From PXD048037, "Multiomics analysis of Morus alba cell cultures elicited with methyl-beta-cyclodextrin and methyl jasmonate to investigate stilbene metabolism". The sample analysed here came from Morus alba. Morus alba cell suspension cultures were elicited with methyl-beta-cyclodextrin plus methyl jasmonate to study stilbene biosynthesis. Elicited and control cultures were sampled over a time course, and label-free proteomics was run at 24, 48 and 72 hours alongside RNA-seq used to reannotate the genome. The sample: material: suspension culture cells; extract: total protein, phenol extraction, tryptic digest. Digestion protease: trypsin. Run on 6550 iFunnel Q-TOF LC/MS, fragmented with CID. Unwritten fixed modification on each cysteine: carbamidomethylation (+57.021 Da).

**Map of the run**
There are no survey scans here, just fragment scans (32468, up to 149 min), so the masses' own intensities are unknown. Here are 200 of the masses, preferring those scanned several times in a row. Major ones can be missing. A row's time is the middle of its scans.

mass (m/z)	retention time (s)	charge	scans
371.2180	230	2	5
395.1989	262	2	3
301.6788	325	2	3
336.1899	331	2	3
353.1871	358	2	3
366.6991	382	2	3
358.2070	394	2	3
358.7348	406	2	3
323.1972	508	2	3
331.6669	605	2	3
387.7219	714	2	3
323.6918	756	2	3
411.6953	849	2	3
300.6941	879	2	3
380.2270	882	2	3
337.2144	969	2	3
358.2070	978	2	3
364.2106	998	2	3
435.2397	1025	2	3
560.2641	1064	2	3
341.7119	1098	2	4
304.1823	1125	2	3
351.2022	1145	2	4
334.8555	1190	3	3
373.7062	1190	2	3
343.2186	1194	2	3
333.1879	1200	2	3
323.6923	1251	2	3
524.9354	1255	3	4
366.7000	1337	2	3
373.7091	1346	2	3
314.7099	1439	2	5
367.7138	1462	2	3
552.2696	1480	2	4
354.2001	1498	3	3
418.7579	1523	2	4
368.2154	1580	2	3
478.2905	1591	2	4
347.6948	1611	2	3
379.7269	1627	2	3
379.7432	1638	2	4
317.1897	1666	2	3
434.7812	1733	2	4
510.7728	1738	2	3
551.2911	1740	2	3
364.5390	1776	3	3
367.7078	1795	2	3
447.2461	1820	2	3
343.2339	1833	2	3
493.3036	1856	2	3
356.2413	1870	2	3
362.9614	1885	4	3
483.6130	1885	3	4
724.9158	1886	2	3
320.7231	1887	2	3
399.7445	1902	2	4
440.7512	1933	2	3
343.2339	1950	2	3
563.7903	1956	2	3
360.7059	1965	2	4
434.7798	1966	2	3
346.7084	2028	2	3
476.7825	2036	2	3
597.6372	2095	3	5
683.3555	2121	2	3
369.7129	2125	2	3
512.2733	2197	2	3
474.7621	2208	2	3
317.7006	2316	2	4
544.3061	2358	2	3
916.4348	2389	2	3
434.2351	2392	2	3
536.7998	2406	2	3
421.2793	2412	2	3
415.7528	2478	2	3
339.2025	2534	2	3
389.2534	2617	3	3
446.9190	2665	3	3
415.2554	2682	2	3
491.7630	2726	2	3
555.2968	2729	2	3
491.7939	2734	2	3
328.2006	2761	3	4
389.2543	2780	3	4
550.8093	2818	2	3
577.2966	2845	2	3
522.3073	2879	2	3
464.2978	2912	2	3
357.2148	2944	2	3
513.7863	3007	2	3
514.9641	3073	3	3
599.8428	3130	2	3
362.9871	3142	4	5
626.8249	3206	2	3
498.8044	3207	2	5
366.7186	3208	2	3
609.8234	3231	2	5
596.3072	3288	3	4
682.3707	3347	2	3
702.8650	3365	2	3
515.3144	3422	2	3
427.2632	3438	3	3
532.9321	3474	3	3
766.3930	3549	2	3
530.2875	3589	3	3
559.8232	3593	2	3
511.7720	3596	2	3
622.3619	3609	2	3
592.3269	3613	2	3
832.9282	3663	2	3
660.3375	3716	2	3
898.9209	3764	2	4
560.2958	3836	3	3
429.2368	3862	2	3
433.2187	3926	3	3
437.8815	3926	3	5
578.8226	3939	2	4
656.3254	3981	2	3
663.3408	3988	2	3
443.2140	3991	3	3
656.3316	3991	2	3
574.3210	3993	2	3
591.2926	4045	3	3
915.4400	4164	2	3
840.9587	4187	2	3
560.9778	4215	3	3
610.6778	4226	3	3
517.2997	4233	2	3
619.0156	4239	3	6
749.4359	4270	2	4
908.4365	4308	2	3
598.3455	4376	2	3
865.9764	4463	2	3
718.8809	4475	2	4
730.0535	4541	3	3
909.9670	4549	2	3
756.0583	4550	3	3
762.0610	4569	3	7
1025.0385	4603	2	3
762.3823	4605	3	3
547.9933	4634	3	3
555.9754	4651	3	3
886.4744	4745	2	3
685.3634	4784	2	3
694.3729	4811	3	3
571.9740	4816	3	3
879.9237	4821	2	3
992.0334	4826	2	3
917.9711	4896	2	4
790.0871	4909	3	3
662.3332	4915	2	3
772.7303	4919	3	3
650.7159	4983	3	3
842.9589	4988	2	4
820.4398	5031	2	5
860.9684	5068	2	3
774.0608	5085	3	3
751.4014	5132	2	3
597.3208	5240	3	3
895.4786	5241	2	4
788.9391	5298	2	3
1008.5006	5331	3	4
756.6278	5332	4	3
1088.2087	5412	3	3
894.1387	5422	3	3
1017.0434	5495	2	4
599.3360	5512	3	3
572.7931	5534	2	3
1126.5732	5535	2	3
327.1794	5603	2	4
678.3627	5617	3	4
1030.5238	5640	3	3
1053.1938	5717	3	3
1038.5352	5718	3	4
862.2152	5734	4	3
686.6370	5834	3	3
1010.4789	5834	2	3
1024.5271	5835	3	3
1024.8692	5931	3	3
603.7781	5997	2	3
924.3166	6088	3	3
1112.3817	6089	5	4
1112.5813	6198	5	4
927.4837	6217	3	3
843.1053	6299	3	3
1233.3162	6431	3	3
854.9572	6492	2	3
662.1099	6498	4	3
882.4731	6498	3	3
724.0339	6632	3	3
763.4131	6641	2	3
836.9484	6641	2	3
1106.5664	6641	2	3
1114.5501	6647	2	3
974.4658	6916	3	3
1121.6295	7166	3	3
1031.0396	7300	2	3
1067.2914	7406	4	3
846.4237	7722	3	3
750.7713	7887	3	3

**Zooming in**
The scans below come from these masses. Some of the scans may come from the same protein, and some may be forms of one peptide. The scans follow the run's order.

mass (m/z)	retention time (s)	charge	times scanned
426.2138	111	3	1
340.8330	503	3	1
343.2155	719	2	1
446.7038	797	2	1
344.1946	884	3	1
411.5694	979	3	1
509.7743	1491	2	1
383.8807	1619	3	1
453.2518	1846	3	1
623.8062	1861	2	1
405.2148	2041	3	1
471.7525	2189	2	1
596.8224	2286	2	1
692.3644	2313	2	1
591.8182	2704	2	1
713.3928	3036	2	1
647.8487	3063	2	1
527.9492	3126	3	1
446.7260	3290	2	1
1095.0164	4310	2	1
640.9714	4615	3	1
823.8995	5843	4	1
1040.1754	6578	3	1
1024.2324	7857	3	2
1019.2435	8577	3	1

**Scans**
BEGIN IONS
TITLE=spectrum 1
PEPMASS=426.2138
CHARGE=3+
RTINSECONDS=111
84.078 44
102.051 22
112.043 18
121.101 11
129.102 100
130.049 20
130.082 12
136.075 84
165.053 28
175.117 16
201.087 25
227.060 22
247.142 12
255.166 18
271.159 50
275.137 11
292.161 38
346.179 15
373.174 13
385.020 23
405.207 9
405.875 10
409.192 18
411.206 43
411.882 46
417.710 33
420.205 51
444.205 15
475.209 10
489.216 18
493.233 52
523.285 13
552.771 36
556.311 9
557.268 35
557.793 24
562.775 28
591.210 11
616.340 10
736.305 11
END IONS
Fragment ions: 271.159: y4++ | 493.233: y8++ | 292.161: b2+ +YK | 736.305: b6+ | 129.102: y1-H2O+ | 275.137: b2-NH3+ | 346.179: b3-NH3+ | 420.205: parent-H2O+++ | 136.075: imm Y
Putative peptide: YKAEDEEHKK (confidence 60%)
Protein: Heat shock 70 kDa protein 4 (L484_026327, W9R5Z5, Morus notabilis), if the peptide is right

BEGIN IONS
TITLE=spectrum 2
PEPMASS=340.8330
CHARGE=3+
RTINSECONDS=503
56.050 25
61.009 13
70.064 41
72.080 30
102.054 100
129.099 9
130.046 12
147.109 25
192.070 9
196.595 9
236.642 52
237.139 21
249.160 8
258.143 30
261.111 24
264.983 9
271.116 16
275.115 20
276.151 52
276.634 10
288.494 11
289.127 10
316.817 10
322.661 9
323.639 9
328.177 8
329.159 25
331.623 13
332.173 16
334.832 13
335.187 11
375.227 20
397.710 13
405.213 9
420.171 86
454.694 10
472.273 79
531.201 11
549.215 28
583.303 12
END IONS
Fragment ions: 276.151: y2+ +EK | 375.227: y3+ +V | 472.273: y4+ +P | 236.642: y4++ | 420.171: b3+ +KCM | 549.215: b4+ +E | 275.115: b4++ | 323.639: b5++ +P | 258.143: y2-H2O+ | 583.303: y5-H2O+ | 531.201: b4-H2O+ | 334.832: parent-H2O+++ | 70.064: imm P | 72.080: imm V | 102.054: imm E
Putative peptide: KCMEPVEK (confidence 95%)
Protein: Heat shock 70 kDa protein 4 (L484_026327, W9R5Z5, Morus notabilis)

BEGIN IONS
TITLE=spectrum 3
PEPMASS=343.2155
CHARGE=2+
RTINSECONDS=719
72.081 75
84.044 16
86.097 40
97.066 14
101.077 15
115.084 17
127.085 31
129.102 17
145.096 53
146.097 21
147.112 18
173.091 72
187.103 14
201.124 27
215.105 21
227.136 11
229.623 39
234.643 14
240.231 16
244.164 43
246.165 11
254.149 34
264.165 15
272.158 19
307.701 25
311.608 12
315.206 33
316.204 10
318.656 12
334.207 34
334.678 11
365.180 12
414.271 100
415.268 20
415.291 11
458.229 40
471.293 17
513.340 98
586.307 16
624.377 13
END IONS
Fragment ions: 147.112: y1+ +K | 244.164: y2+ +P | 315.206: y3+ +A | 414.271: y4+ +V | 513.340: y5+ +V | 307.701: y6++ +T | 173.091: b2+ +AT | 272.158: b3+ +V | 129.102: y1-H2O+ | 227.136: y2-NH3+ | 254.149: b3-H2O+ | 145.096: a2+ | 334.207: parent-H2O++ | 201.124: internal TV | 72.081: imm V
Putative peptide: ATVVAPK (confidence 99%)
Protein: 20 kDa chaperonin, chloroplastic (L484_004086, W9R4V1, Morus notabilis)

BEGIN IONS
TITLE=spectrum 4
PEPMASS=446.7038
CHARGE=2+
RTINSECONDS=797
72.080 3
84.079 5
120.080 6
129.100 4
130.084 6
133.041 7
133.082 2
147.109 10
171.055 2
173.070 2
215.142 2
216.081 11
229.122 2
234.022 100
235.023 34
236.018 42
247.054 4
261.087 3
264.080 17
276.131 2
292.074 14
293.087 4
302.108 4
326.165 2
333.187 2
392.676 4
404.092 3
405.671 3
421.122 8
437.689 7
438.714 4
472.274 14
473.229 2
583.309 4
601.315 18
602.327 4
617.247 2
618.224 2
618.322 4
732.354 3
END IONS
Fragment ions: 147.109: y1+ +K | 472.274: y4+ +PVE | 601.315: y5+ +E | 732.354: y6+ +M | 292.074: b2+ +CM | 421.122: b3+ +E | 617.247: b5+ +PV | 129.100: y1-H2O+ | 130.084: y1-NH3+ | 583.309: y5-H2O+ | 133.041: a1+ | 264.080: a2+ | 437.689: parent-H2O++ | 72.080: imm V | 84.079: imm K-NH3
Putative peptide: CMEPVEK (confidence 90%)
Protein: Heat shock 70 kDa protein 4 (L484_026327, W9R5Z5, Morus notabilis)

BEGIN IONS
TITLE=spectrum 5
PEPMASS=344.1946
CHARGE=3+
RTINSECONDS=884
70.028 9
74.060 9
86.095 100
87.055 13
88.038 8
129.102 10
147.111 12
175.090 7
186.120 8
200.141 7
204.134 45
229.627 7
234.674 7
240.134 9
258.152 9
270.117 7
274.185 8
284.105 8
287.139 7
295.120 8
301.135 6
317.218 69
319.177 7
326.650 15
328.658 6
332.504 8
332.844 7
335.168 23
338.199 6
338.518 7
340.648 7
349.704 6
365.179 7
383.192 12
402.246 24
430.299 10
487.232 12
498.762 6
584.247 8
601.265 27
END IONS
Fragment ions: 147.111: y1+ +K | 74.060: y1++ | 204.134: y2+ +G | 317.218: y3+ +L | 430.299: y4+ +L | 258.152: b2+ +TR | 487.232: b4+ +DN | 601.265: b5+ +N | 301.135: b5++ | 129.102: y1-H2O+ | 584.247: b5-NH3+ | 338.518: parent-NH3+++ | 86.095: imm L/I | 87.055: imm N | 88.038: imm D
Putative peptide: TRDNNLLGK (confidence 99%)
Protein: Heat shock 70 kDa protein 4 (L484_026327, W9R5Z5, Morus notabilis)

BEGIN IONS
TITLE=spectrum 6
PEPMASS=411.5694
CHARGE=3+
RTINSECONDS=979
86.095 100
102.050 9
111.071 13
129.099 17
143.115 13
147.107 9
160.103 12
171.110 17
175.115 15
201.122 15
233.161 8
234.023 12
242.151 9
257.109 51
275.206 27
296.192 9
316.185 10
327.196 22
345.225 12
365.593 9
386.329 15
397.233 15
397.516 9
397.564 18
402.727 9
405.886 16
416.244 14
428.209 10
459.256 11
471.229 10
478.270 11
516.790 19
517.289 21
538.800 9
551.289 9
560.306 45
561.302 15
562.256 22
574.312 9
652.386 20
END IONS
Fragment ions: 275.206: y2+ +KK | 574.312: y5+ +PSD | 516.790: y9++ | 560.306: y10++ +S | 201.122: b2+ +IS | 459.256: b4+ +SK[Carbamyl] | 551.289: y10-H2O++ | 471.229: b9-NH3++ | 405.886: parent-NH3+++ | 428.209: internal PSDK | 86.095: imm L/I | 517.289: y9++ isotope
Putative peptide: ISSK[Carbamyl]LSPSDKK (confidence 80%)
Protein: Heat shock 70 kDa protein 4 (L484_026327, W9R5Z5, Morus notabilis), if the peptide is right

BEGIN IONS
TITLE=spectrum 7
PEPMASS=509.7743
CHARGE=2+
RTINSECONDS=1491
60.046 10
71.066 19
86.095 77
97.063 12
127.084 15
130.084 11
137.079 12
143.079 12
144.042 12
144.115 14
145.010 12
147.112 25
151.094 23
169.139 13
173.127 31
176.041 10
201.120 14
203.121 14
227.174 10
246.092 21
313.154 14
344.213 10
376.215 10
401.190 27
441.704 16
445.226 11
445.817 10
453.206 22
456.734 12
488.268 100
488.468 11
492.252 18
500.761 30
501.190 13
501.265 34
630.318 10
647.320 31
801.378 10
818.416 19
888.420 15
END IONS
Fragment ions: 147.112: y1+ +K | 647.320: y5+ | 818.416: y6+ +K[Carbamyl] | 201.120: b2+ +LS | 501.265: b4+ +K[Carbamyl]E | 630.318: b5+ +E | 130.084: y1-NH3+ | 801.378: y6-NH3+ | 888.420: y7-NH3+ | 173.127: a2+ | 500.761: parent-H2O++ | 86.095: imm L/I
Putative peptide: LSK[Carbamyl]EEIEK (confidence 90%)
Protein: Heat shock 70 kDa protein 4 (L484_026327, W9R5Z5, Morus notabilis)

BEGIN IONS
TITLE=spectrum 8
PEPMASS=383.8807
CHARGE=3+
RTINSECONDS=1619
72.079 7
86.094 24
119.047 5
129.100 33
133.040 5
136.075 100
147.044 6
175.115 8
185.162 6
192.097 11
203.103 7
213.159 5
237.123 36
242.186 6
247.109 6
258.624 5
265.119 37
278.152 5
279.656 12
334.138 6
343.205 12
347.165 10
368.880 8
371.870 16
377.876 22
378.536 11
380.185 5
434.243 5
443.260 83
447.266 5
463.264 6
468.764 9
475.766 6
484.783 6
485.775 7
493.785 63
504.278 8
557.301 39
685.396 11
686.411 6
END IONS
Fragment ions: 347.165: y3+ +GDR | 557.301: y5+ +PL | 685.396: y6+ +K | 343.205: y6++ | 443.260: y8++ +SI | 493.785: y9++ +T | 265.119: b2+ +YT | 484.783: y9-H2O++ | 247.109: b2-H2O+ | 334.138: b3-H2O+ | 237.123: a2+ | 377.876: parent-H2O+++ | 242.186: internal IK | 86.094: imm L/I | 136.075: imm Y
Putative peptide: YTSIKPLGDR (confidence 98%)
Protein: 20 kDa chaperonin, chloroplastic (L484_004086, W9R4V1, Morus notabilis)

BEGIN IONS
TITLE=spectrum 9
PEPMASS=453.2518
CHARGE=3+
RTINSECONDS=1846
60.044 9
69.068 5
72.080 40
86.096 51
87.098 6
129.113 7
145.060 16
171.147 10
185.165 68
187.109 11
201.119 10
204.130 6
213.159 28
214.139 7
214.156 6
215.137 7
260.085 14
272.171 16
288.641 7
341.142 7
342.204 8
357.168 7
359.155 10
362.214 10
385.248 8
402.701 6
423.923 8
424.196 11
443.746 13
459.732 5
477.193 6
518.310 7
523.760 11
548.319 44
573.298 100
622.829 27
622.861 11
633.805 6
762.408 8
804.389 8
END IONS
Fragment ions: 518.310: y4+ | 804.389: y7+ +NGD | 402.701: y7++ | 523.760: y9++ +EL | 573.298: y10++ +V | 622.829: y11++ +V | 213.159: b2+ +IV | 185.165: a2+ | 342.204: internal VEL | 72.080: imm V | 86.096: imm L/I | 129.113: imm R | 87.098: imm L/I isotope
Putative peptide: IVVELNGDNTKR (confidence 90%)
Protein: protein disulfide-isomerase (L484_026206, W9R659, Morus notabilis)

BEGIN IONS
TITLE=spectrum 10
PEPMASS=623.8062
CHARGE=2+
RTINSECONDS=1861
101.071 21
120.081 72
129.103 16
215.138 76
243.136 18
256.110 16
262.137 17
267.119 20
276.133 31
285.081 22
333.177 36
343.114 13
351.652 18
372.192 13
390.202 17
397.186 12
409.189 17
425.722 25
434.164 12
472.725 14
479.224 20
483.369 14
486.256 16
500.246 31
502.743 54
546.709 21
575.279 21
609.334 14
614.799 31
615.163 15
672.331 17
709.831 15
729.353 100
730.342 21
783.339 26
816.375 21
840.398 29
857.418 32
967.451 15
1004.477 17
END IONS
Fragment ions: 262.137: y2+ +DK | 333.177: y3+ +A | 729.353: y7+ | 857.418: y8+ +Q | 1004.477: y9+ +F | 502.743: y9++ | 243.136: b2+ +EL | 390.202: b3+ +F | 575.279: b5+ +QG | 672.331: b6+ +P | 129.103: y1-H2O+ | 840.398: y8-NH3+ | 372.192: b3-H2O+ | 500.246: b4-H2O+ | 967.451: b9-H2O+ | 215.138: a2+ | 614.799: parent-H2O++ | 276.133: internal FQ | 397.186: internal QGPN | 101.071: imm Q | 120.081: imm F
Putative peptide: ELFQGPNQADK (confidence 99%)
Protein: TOM1-like protein 2 (L484_019679, W9QN04, Morus notabilis)

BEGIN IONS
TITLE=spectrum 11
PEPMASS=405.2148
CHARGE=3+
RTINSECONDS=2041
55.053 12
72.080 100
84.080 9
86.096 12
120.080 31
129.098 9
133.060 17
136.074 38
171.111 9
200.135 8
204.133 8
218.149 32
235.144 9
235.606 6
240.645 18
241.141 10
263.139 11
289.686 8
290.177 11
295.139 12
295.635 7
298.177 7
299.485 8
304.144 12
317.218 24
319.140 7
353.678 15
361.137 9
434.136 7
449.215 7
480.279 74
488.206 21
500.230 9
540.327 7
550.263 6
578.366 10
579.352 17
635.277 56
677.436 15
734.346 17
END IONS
Fragment ions: 218.149: y2+ +AK | 317.218: y3+ +V | 480.279: y4+ +Y | 240.645: y4++ | 579.352: y5+ +V | 290.177: y5++ | 488.206: b4+ | 635.277: b5+ +F | 734.346: b6+ +V | 449.215: b7++ +Y | 235.606: b4-H2O++ | 171.111: internal VA | 235.144: internal VY-CO | 263.139: internal VY | 72.080: imm V | 84.080: imm K-NH3 | 120.080: imm F | 136.074: imm Y
Putative peptide: DRESFVYVAK (confidence 99%)
Protein: 14-3-3-like protein D (L484_004812, W9RKB8, Morus notabilis)

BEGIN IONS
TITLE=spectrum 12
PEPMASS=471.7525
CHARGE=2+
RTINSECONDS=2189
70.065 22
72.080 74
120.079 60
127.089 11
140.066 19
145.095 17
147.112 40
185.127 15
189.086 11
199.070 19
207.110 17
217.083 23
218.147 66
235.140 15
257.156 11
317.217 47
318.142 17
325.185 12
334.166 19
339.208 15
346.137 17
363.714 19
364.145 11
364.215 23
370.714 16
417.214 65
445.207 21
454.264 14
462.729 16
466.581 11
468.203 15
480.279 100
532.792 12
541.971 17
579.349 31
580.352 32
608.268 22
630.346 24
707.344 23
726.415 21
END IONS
Relative to scan 11, this peptide measures about 271.13 Da lighter. Recurring here: scan 11's y2+, y3+, y4+ and y5+. Moved by the same mass: that scan's b5+ to 364.145 (b3+ here).
Fragment ions: 147.112: y1+ +K | 218.147: y2+ +A | 317.217: y3+ +V | 480.279: y4+ +Y | 579.349: y5+ +V | 726.415: y6+ +F | 363.714: y6++ | 217.083: b2+ +ES | 364.145: b3+ +F | 199.070: b2-H2O+ | 346.137: b3-H2O+ | 445.207: b4-H2O+ | 608.268: b5-H2O+ | 707.344: b6-H2O+ | 189.086: a2+ | 72.080: imm V | 120.079: imm F
Putative peptide: ESFVYVAK (confidence 99%)
Protein: 14-3-3-like protein D (L484_004812, W9RKB8, Morus notabilis)

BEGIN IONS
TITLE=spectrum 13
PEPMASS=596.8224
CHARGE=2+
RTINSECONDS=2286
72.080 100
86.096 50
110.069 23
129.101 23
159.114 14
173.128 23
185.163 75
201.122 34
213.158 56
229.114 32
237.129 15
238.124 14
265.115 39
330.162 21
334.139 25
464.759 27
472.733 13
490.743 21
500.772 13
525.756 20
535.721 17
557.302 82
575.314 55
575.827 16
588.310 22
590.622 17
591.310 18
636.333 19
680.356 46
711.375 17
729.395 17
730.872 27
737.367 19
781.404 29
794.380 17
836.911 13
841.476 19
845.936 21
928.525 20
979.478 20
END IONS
Fragment ions: 557.302: y5+ | 841.476: y7+ +IK[Carbamyl] | 928.525: y8+ +S | 464.759: y8++ | 265.115: b2+ +YT | 636.333: b5+ +SIK[Carbamyl] | 711.375: y6-NH3+ | 334.139: b3-H2O+ | 588.310: parent-NH3++ | 86.096: imm L/I
Putative peptide: YTSIK[Carbamyl]PLGDR (confidence 25%)
Protein: 20 kDa chaperonin, chloroplastic (L484_004086, W9R4V1, Morus notabilis), if the peptide is right

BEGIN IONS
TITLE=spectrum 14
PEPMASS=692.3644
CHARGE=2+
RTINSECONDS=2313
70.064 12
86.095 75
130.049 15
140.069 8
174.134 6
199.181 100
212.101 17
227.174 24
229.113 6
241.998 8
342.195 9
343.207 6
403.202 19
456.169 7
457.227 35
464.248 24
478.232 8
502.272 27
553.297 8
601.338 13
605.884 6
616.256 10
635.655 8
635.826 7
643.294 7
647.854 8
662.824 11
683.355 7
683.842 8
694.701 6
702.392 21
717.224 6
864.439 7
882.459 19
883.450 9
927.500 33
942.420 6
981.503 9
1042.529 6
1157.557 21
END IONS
Fragment ions: 403.202: y3+ +NNR | 502.272: y4+ +V | 601.338: y5+ +V | 702.392: y6+ +T | 927.500: y8+ +PQ | 464.248: y8++ | 1042.529: y9+ +D | 1157.557: y10+ +D | 635.826: y11++ +I | 227.174: b2+ +LI | 457.227: b4+ +DD | 882.459: b8+ | 864.439: b8-H2O+ | 199.181: a2+ | 683.355: parent-H2O++ | 683.842: parent-NH3++ | 456.169: internal DDPQ | 70.064: imm P | 86.095: imm L/I
Putative peptide: LIDDPQTVVNNR (confidence 99%)
Protein: TOM1-like protein 2 (L484_019679, W9QN04, Morus notabilis)

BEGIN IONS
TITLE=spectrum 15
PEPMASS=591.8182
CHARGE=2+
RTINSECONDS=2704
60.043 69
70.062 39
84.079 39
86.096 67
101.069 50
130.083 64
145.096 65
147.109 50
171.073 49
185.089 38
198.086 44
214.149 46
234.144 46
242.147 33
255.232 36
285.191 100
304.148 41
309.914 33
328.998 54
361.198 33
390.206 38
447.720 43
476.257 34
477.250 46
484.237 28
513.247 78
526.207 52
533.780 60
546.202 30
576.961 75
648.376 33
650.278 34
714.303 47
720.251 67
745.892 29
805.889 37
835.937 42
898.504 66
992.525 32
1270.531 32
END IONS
Fragment ions: 234.144: y2+ +SK | 992.525: y10-H2O+ | 145.096: a2+ | 86.096: imm L/I
Putative peptide: TAGGLLLTEASK with a sodium ion in place of a proton (+21.982 Da) (unlocalised) (confidence 25%)
Protein: 20 kDa chaperonin, chloroplastic (L484_004086, W9R4V1, Morus notabilis), if the peptide is right

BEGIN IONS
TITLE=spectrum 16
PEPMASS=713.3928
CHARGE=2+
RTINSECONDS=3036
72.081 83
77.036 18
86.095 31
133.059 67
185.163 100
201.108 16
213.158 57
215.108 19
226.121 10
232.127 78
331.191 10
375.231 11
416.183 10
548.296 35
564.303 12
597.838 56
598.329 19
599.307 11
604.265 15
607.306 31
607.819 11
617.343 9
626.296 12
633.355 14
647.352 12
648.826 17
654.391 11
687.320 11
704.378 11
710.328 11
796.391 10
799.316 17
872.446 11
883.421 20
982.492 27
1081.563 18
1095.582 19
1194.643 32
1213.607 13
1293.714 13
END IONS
Fragment ions: 133.059: y1+ +N | 232.127: y2+ +V | 331.191: y3+ +V | 1213.607: y12+ | 607.306: y12++ | 213.158: b2+ +VI | 626.296: b7+ | 982.492: b10+ +KPM | 1095.582: b11+ +I | 548.296: b11++ | 1194.643: b12+ +V | 597.838: b12++ | 1293.714: b13+ +V | 647.352: b13++ | 185.163: a2+ | 704.378: parent-H2O++ | 72.081: imm V | 86.095: imm L/I
Putative peptide: VISGPGDKPMIVVN (confidence 75%)
Protein: a variant or close relative of Heat shock 70 kDa protein 4 (L484_026327, W9R5Z5, Morus notabilis), if the peptide is right

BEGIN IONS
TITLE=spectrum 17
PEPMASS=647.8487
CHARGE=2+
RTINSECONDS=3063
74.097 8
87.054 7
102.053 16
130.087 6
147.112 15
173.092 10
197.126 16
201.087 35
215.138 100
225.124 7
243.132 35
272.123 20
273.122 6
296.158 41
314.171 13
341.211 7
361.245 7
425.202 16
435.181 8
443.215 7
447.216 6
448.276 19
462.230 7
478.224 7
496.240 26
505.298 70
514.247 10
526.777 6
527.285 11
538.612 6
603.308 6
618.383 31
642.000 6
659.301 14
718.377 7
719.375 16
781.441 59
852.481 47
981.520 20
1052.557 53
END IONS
Fragment ions: 147.112: y1+ +K | 361.245: y3+ +TI | 448.276: y4+ +S | 505.298: y5+ +G | 618.383: y6+ +L | 781.441: y7+ +Y | 852.481: y8+ +A | 981.520: y9+ +E | 1052.557: y10+ +A | 526.777: y10++ | 243.132: b2+ +EI | 314.171: b3+ +A | 443.215: b4+ +E | 514.247: b5+ +A | 130.087: y1-NH3+ | 225.124: b2-H2O+ | 296.158: b3-H2O+ | 425.202: b4-H2O+ | 496.240: b5-H2O+ | 659.301: b6-H2O+ | 102.053: a1+ | 215.138: a2+ | 173.092: internal AE-CO | 201.087: internal AE | 272.123: internal AEA
Putative peptide: EIAEAYLGSTIK (confidence 99%)
Protein: Heat shock 70 kDa protein 4 (L484_026327, W9R5Z5, Morus notabilis)

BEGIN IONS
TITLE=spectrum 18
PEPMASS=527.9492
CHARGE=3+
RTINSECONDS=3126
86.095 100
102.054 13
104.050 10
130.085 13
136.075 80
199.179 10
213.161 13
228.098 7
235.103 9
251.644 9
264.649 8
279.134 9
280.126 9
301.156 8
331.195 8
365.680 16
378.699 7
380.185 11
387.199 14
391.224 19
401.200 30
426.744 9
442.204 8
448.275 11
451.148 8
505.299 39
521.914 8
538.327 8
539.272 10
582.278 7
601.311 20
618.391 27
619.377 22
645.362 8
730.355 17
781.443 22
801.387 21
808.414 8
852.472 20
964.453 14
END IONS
Compared with scan 17, the neutral mass is about 287.14 Da heavier. Shared peaks include scan 17's y4+, y5+, y7+ and y8+. Shifted by that mass: scan 17's b3+ to 601.311 (b5+ here), b4+ to 730.355 (b6+ here), b5+ to 801.387 (b7+ here).
Fragment ions: 448.275: y4+ | 505.299: y5+ +G | 781.443: y7+ +YL | 391.224: y7++ | 852.472: y8+ +A | 426.744: y8++ | 601.311: b5+ | 301.156: b5++ | 730.355: b6+ +E | 365.680: b6++ | 801.387: b7+ +A | 401.200: b7++ | 964.453: b8+ +Y | 539.272: b9++ +L | 130.085: y1-NH3+ | 86.095: imm L/I | 102.054: imm E | 104.050: imm M | 136.075: imm Y
Putative peptide: MREIAEAYLGSTIK (confidence 90%)
Protein: Heat shock 70 kDa protein 4 (L484_026327, W9R5Z5, Morus notabilis)

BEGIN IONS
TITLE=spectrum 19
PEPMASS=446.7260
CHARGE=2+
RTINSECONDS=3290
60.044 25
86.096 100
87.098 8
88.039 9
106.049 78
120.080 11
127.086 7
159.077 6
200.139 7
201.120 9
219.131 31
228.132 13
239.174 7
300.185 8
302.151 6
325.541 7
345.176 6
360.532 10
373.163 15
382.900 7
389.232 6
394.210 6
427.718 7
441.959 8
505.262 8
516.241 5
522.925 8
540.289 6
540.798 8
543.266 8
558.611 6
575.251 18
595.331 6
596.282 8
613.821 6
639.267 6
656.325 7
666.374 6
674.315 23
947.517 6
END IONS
Fragment ions: 106.049: y1+ +S | 219.131: y2+ +L | 389.232: y4+ +AV | 159.077: b2+ +AS | 373.163: b4+ +DV | 575.251: b6+ +MA | 674.315: b7+ +V | 88.039: y1-H2O+ | 201.120: y2-H2O+ | 300.185: y3-H2O+ | 345.176: a4+ | 302.151: internal VMA | 60.044: imm S | 86.096: imm L/I | 87.098: imm L/I isotope
Putative peptide: ASDVMAVLS (confidence 99%)
Protein: 20 kDa chaperonin, chloroplastic (L484_004086, W9R4V1, Morus notabilis)

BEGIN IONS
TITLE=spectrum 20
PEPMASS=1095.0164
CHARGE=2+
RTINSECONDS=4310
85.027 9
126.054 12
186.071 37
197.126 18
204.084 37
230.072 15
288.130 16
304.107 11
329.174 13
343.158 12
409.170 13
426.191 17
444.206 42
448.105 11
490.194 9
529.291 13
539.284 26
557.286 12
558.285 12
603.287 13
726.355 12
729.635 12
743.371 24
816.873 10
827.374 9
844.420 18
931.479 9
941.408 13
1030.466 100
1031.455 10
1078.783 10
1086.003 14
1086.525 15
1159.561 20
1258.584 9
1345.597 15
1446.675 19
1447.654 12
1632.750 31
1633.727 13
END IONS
Fragment ions: 1030.466: y9+ | 1258.584: y11+ +DI | 1345.597: y12+ +S | 1446.675: y13+ +T | 1632.750: y14+ +W | 816.873: y14++ | 343.158: b3+ +DNL | 444.206: b4+ +T | 557.286: b5+ +L | 743.371: b6+ +W | 844.420: b7+ +T | 1159.561: b10+ +SDI | 426.191: b4-H2O+ | 539.284: b5-H2O+ | 726.355: b6-NH3+ | 1086.003: parent-H2O++ | 490.194: internal WTSD
Putative peptide: DNLTLWTSDIPEDAEDVQK (confidence 90%)
Protein: 14-3-3-like protein D (L484_004812, W9RKB8, Morus notabilis)

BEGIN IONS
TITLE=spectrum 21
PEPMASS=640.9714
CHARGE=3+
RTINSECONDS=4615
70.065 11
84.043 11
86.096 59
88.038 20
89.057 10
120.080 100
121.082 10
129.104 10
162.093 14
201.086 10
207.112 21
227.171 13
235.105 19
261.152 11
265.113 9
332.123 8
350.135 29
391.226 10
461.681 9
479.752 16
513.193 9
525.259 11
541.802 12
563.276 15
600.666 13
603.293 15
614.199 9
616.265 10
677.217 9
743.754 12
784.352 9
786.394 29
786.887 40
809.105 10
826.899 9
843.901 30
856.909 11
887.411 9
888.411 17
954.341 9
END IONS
Fragment ions: none
Putative peptide: no peptide assigned

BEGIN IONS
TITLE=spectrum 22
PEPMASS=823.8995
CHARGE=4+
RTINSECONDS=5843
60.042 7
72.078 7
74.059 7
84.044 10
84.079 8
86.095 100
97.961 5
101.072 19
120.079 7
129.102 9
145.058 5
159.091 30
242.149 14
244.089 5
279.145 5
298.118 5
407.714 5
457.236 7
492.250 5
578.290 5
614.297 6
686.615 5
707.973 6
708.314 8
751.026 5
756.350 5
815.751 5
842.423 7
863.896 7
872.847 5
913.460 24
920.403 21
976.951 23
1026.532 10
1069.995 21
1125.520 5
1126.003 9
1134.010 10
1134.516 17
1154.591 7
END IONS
Fragment ions: 74.059: y1++ +K | 920.403: y16++ | 976.951: y17++ +L | 1069.995: y18++ +W | 1134.010: y19++ +Q | 756.350: y19+++ | 279.145: b5++ | 842.423: b8+ +IDG | 913.460: b9+ +A | 457.236: b9++ | 1026.532: b10+ +I | 1154.591: b11+ +Q | 129.102: y1-H2O+ | 1125.520: y19-NH3++ | 242.149: internal IQ | 84.044: imm E-H2O | 84.079: imm K-NH3 | 86.095: imm L/I | 101.072: imm Q | 120.079: imm F | 159.091: imm W | 1134.516: y19++ isotope
Putative peptide: KIEDAIDGAIQWLDGNQLAEADEFEDKMK (confidence 90%)
Protein: Heat shock 70 kDa protein 4 (L484_026327, W9R5Z5, Morus notabilis)

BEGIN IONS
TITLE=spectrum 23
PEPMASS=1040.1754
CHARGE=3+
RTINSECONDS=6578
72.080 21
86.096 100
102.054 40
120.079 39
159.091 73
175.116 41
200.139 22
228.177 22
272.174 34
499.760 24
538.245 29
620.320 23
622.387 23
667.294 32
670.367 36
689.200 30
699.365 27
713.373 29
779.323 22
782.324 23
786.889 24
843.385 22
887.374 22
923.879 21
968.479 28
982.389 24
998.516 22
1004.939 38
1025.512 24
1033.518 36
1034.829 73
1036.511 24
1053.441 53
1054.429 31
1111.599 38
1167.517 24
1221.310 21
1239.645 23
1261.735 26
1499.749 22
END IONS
Fragment ions: 538.245: y4+ | 667.294: y5+ +E | 782.324: y6+ +D | 982.389: y8+ +EA | 1053.441: y9+ +A | 670.367: b6+ | 998.516: b9+ +EQA | 499.760: b9++ | 1111.599: b10+ +I | 1239.645: b11+ +Q | 620.320: b11++ | 713.373: b12++ +W | 1033.518: b18++ | 968.479: b17-NH3++ | 86.096: imm L/I | 102.054: imm E | 120.079: imm F | 159.091: imm W
Putative peptide: KIEDAIEQAIQWLDGNQLAEADEFEDK (confidence 90%)
Protein: a variant or close relative of Heat shock 70 kDa protein 4 (L484_026327, W9R5Z5, Morus notabilis)

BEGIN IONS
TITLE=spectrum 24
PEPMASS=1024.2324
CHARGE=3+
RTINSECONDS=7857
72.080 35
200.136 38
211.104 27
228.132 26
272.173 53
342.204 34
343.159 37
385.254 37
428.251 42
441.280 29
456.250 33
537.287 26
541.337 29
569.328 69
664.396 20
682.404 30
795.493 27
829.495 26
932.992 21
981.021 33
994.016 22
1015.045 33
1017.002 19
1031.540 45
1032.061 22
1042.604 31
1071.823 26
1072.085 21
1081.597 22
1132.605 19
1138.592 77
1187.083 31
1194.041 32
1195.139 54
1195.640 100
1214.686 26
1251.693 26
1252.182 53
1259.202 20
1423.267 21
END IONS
Fragment ions: 272.173: y2+ +PR | 385.254: y3+ +I | 829.495: y7+ | 1042.604: y10+ +GGV | 1214.686: y12+ +TA | 1138.592: y22++ | 1195.139: y23++ +L | 1251.693: y24++ +L | 228.132: b2+ +VQ | 343.159: b3+ +D | 456.250: b4+ +L | 569.328: b5+ +L | 682.404: b6+ +L | 795.493: b7+ +L | 1132.605: b10+ +D[Cation:Na]VT | 211.104: b2-NH3+ | 664.396: b6-H2O+ | 200.136: a2+ | 428.251: a4+ | 72.080: imm V | 1195.640: y23++ isotope
Putative peptide: VQDLLLLDVTPLSQGLETAGGVMTVLIPR with a sodium ion in place of a proton (+21.982 Da); the site is not settled (confidence 40%)
Protein: a variant or close relative of Heat shock 70 kDa protein 4 (L484_026327, W9R5Z5, Morus notabilis), if the peptide is right

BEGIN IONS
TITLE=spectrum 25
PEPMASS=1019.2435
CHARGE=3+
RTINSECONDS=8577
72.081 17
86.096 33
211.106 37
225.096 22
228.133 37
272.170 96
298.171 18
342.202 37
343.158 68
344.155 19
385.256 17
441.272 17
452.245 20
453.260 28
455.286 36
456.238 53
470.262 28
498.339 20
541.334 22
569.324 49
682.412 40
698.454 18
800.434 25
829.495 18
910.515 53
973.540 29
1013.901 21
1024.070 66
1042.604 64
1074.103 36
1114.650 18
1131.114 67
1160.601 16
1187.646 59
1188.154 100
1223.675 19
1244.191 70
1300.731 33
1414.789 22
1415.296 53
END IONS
Fragment ions: 272.170: y2+ +PR | 385.256: y3+ +I | 498.339: y4+ +L | 698.454: y6+ +TV | 829.495: y7+ +M | 1042.604: y10+ +GGV | 973.540: y19++ | 1024.070: y20++ +T | 1131.114: y22++ +DV | 1187.646: y23++ +L | 1244.191: y24++ +L | 1300.731: y25++ +L | 1414.789: y27++ +DL | 228.133: b2+ +VQ | 343.158: b3+ +D | 456.238: b4+ +L | 569.324: b5+ +L | 682.412: b6+ +L | 910.515: b8+ +LD | 211.106: b2-NH3+ | 541.334: a5+ | 342.202: internal DLL | 441.272: internal LLDV | 455.286: internal DLLL | 470.262: internal QDLL | 72.081: imm V | 86.096: imm L/I | 1188.154: y23++ isotope | 1415.296: y27++ isotope
Putative peptide: VQDLLLLDVTPLSLGIETAGGVMTVLIPR and a sodium ion in place of a proton (+21.982 Da), position not fixed by the fragments (confidence 45%); else VQDLLLLDVTPLSLGLETAGGVMTVLIPR, carrying a sodium ion in place of a proton (+21.982 Da) at an undetermined site (confidence 45%)
I/L variants: identical fragment masses.
Protein: a variant or close relative of Heat shock 70 kDa protein 4 (L484_026327, W9R5Z5, Morus notabilis)

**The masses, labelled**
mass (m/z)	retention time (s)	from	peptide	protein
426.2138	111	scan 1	YKAEDEEHKK (uncertain)	Heat shock 70 kDa protein 4 (W9R5Z5), if the peptide is right
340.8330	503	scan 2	KCMEPVEK	Heat shock 70 kDa protein 4 (W9R5Z5)
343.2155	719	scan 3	ATVVAPK	20 kDa chaperonin, chloroplastic (W9R4V1)
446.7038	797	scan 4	CMEPVEK	Heat shock 70 kDa protein 4 (W9R5Z5)
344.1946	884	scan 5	TRDNNLLGK	Heat shock 70 kDa protein 4 (W9R5Z5)
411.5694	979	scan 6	ISSK[Carbamyl]LSPSDKK (uncertain)	Heat shock 70 kDa protein 4 (W9R5Z5), if the peptide is right
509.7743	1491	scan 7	LSK[Carbamyl]EEIEK	Heat shock 70 kDa protein 4 (W9R5Z5)
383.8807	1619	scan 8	YTSIKPLGDR	20 kDa chaperonin, chloroplastic (W9R4V1)
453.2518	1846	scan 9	IVVELNGDNTKR	protein disulfide-isomerase (W9R659)
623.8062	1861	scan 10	ELFQGPNQADK	TOM1-like protein 2 (W9QN04)
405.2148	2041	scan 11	DRESFVYVAK	14-3-3-like protein D (W9RKB8)
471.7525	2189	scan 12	ESFVYVAK	14-3-3-like protein D (W9RKB8)
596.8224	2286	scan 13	YTSIK[Carbamyl]PLGDR (only a guess)	20 kDa chaperonin, chloroplastic (W9R4V1), if the peptide is right
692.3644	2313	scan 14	LIDDPQTVVNNR	TOM1-like protein 2 (W9QN04)
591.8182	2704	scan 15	TAGGLLLTEASK plus a sodium ion in place of a proton (+21.982 Da), site not determined (only a guess)	20 kDa chaperonin, chloroplastic (W9R4V1), if the peptide is right
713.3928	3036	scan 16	VISGPGDKPMIVVN (uncertain)	a variant or close relative of Heat shock 70 kDa protein 4 (W9R5Z5), if the peptide is right
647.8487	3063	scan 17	EIAEAYLGSTIK	Heat shock 70 kDa protein 4 (W9R5Z5)
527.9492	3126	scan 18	MREIAEAYLGSTIK	Heat shock 70 kDa protein 4 (W9R5Z5)
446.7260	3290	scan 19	ASDVMAVLS	20 kDa chaperonin, chloroplastic (W9R4V1)
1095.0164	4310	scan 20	DNLTLWTSDIPEDAEDVQK	14-3-3-like protein D (W9RKB8)
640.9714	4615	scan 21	unlabelled	-
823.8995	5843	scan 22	KIEDAIDGAIQWLDGNQLAEADEFEDKMK	Heat shock 70 kDa protein 4 (W9R5Z5)
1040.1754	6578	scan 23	KIEDAIEQAIQWLDGNQLAEADEFEDK	a variant or close relative of Heat shock 70 kDa protein 4 (W9R5Z5)
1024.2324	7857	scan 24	VQDLLLLDVTPLSQGLETAGGVMTVLIPR, carrying a sodium ion in place of a proton (+21.982 Da) at an undetermined site (only a guess)	a variant or close relative of Heat shock 70 kDa protein 4 (W9R5Z5), if the peptide is right
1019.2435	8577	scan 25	VQDLLLLDVTPLSLGIETAGGVMTVLIPR with a sodium ion in place of a proton (+21.982 Da); the site is not settled (I or L uncertain)	a variant or close relative of Heat shock 70 kDa protein 4 (W9R5Z5)

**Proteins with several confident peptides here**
- Scans 2, 4, 5, 7, 17, 18, 22, 23 and 25: 9 peptides of Heat shock 70 kDa protein 4 (L484_026327, W9R5Z5, Morus notabilis) or of its close relatives. Scans 1, 6, 16 and 24 may belong here too.
- Scans 3, 8 and 19: 3 peptides of 20 kDa chaperonin, chloroplastic (L484_004086, W9R4V1, Morus notabilis). These scans cover residues 54-70 and 247-255 of its 255 residues. Scans 13 and 15 may belong here too.
- Scans 10 and 14: 2 peptides of TOM1-like protein 2 (L484_019679, W9QN04, Morus notabilis). These scans cover residues 40-50 and 134-145 of its 400 residues.
- Scans 11, 12 and 20: 3 peptides of 14-3-3-like protein D (L484_004812, W9RKB8, Morus notabilis). These scans cover residues 4-13 and 227-245 of its 644 residues.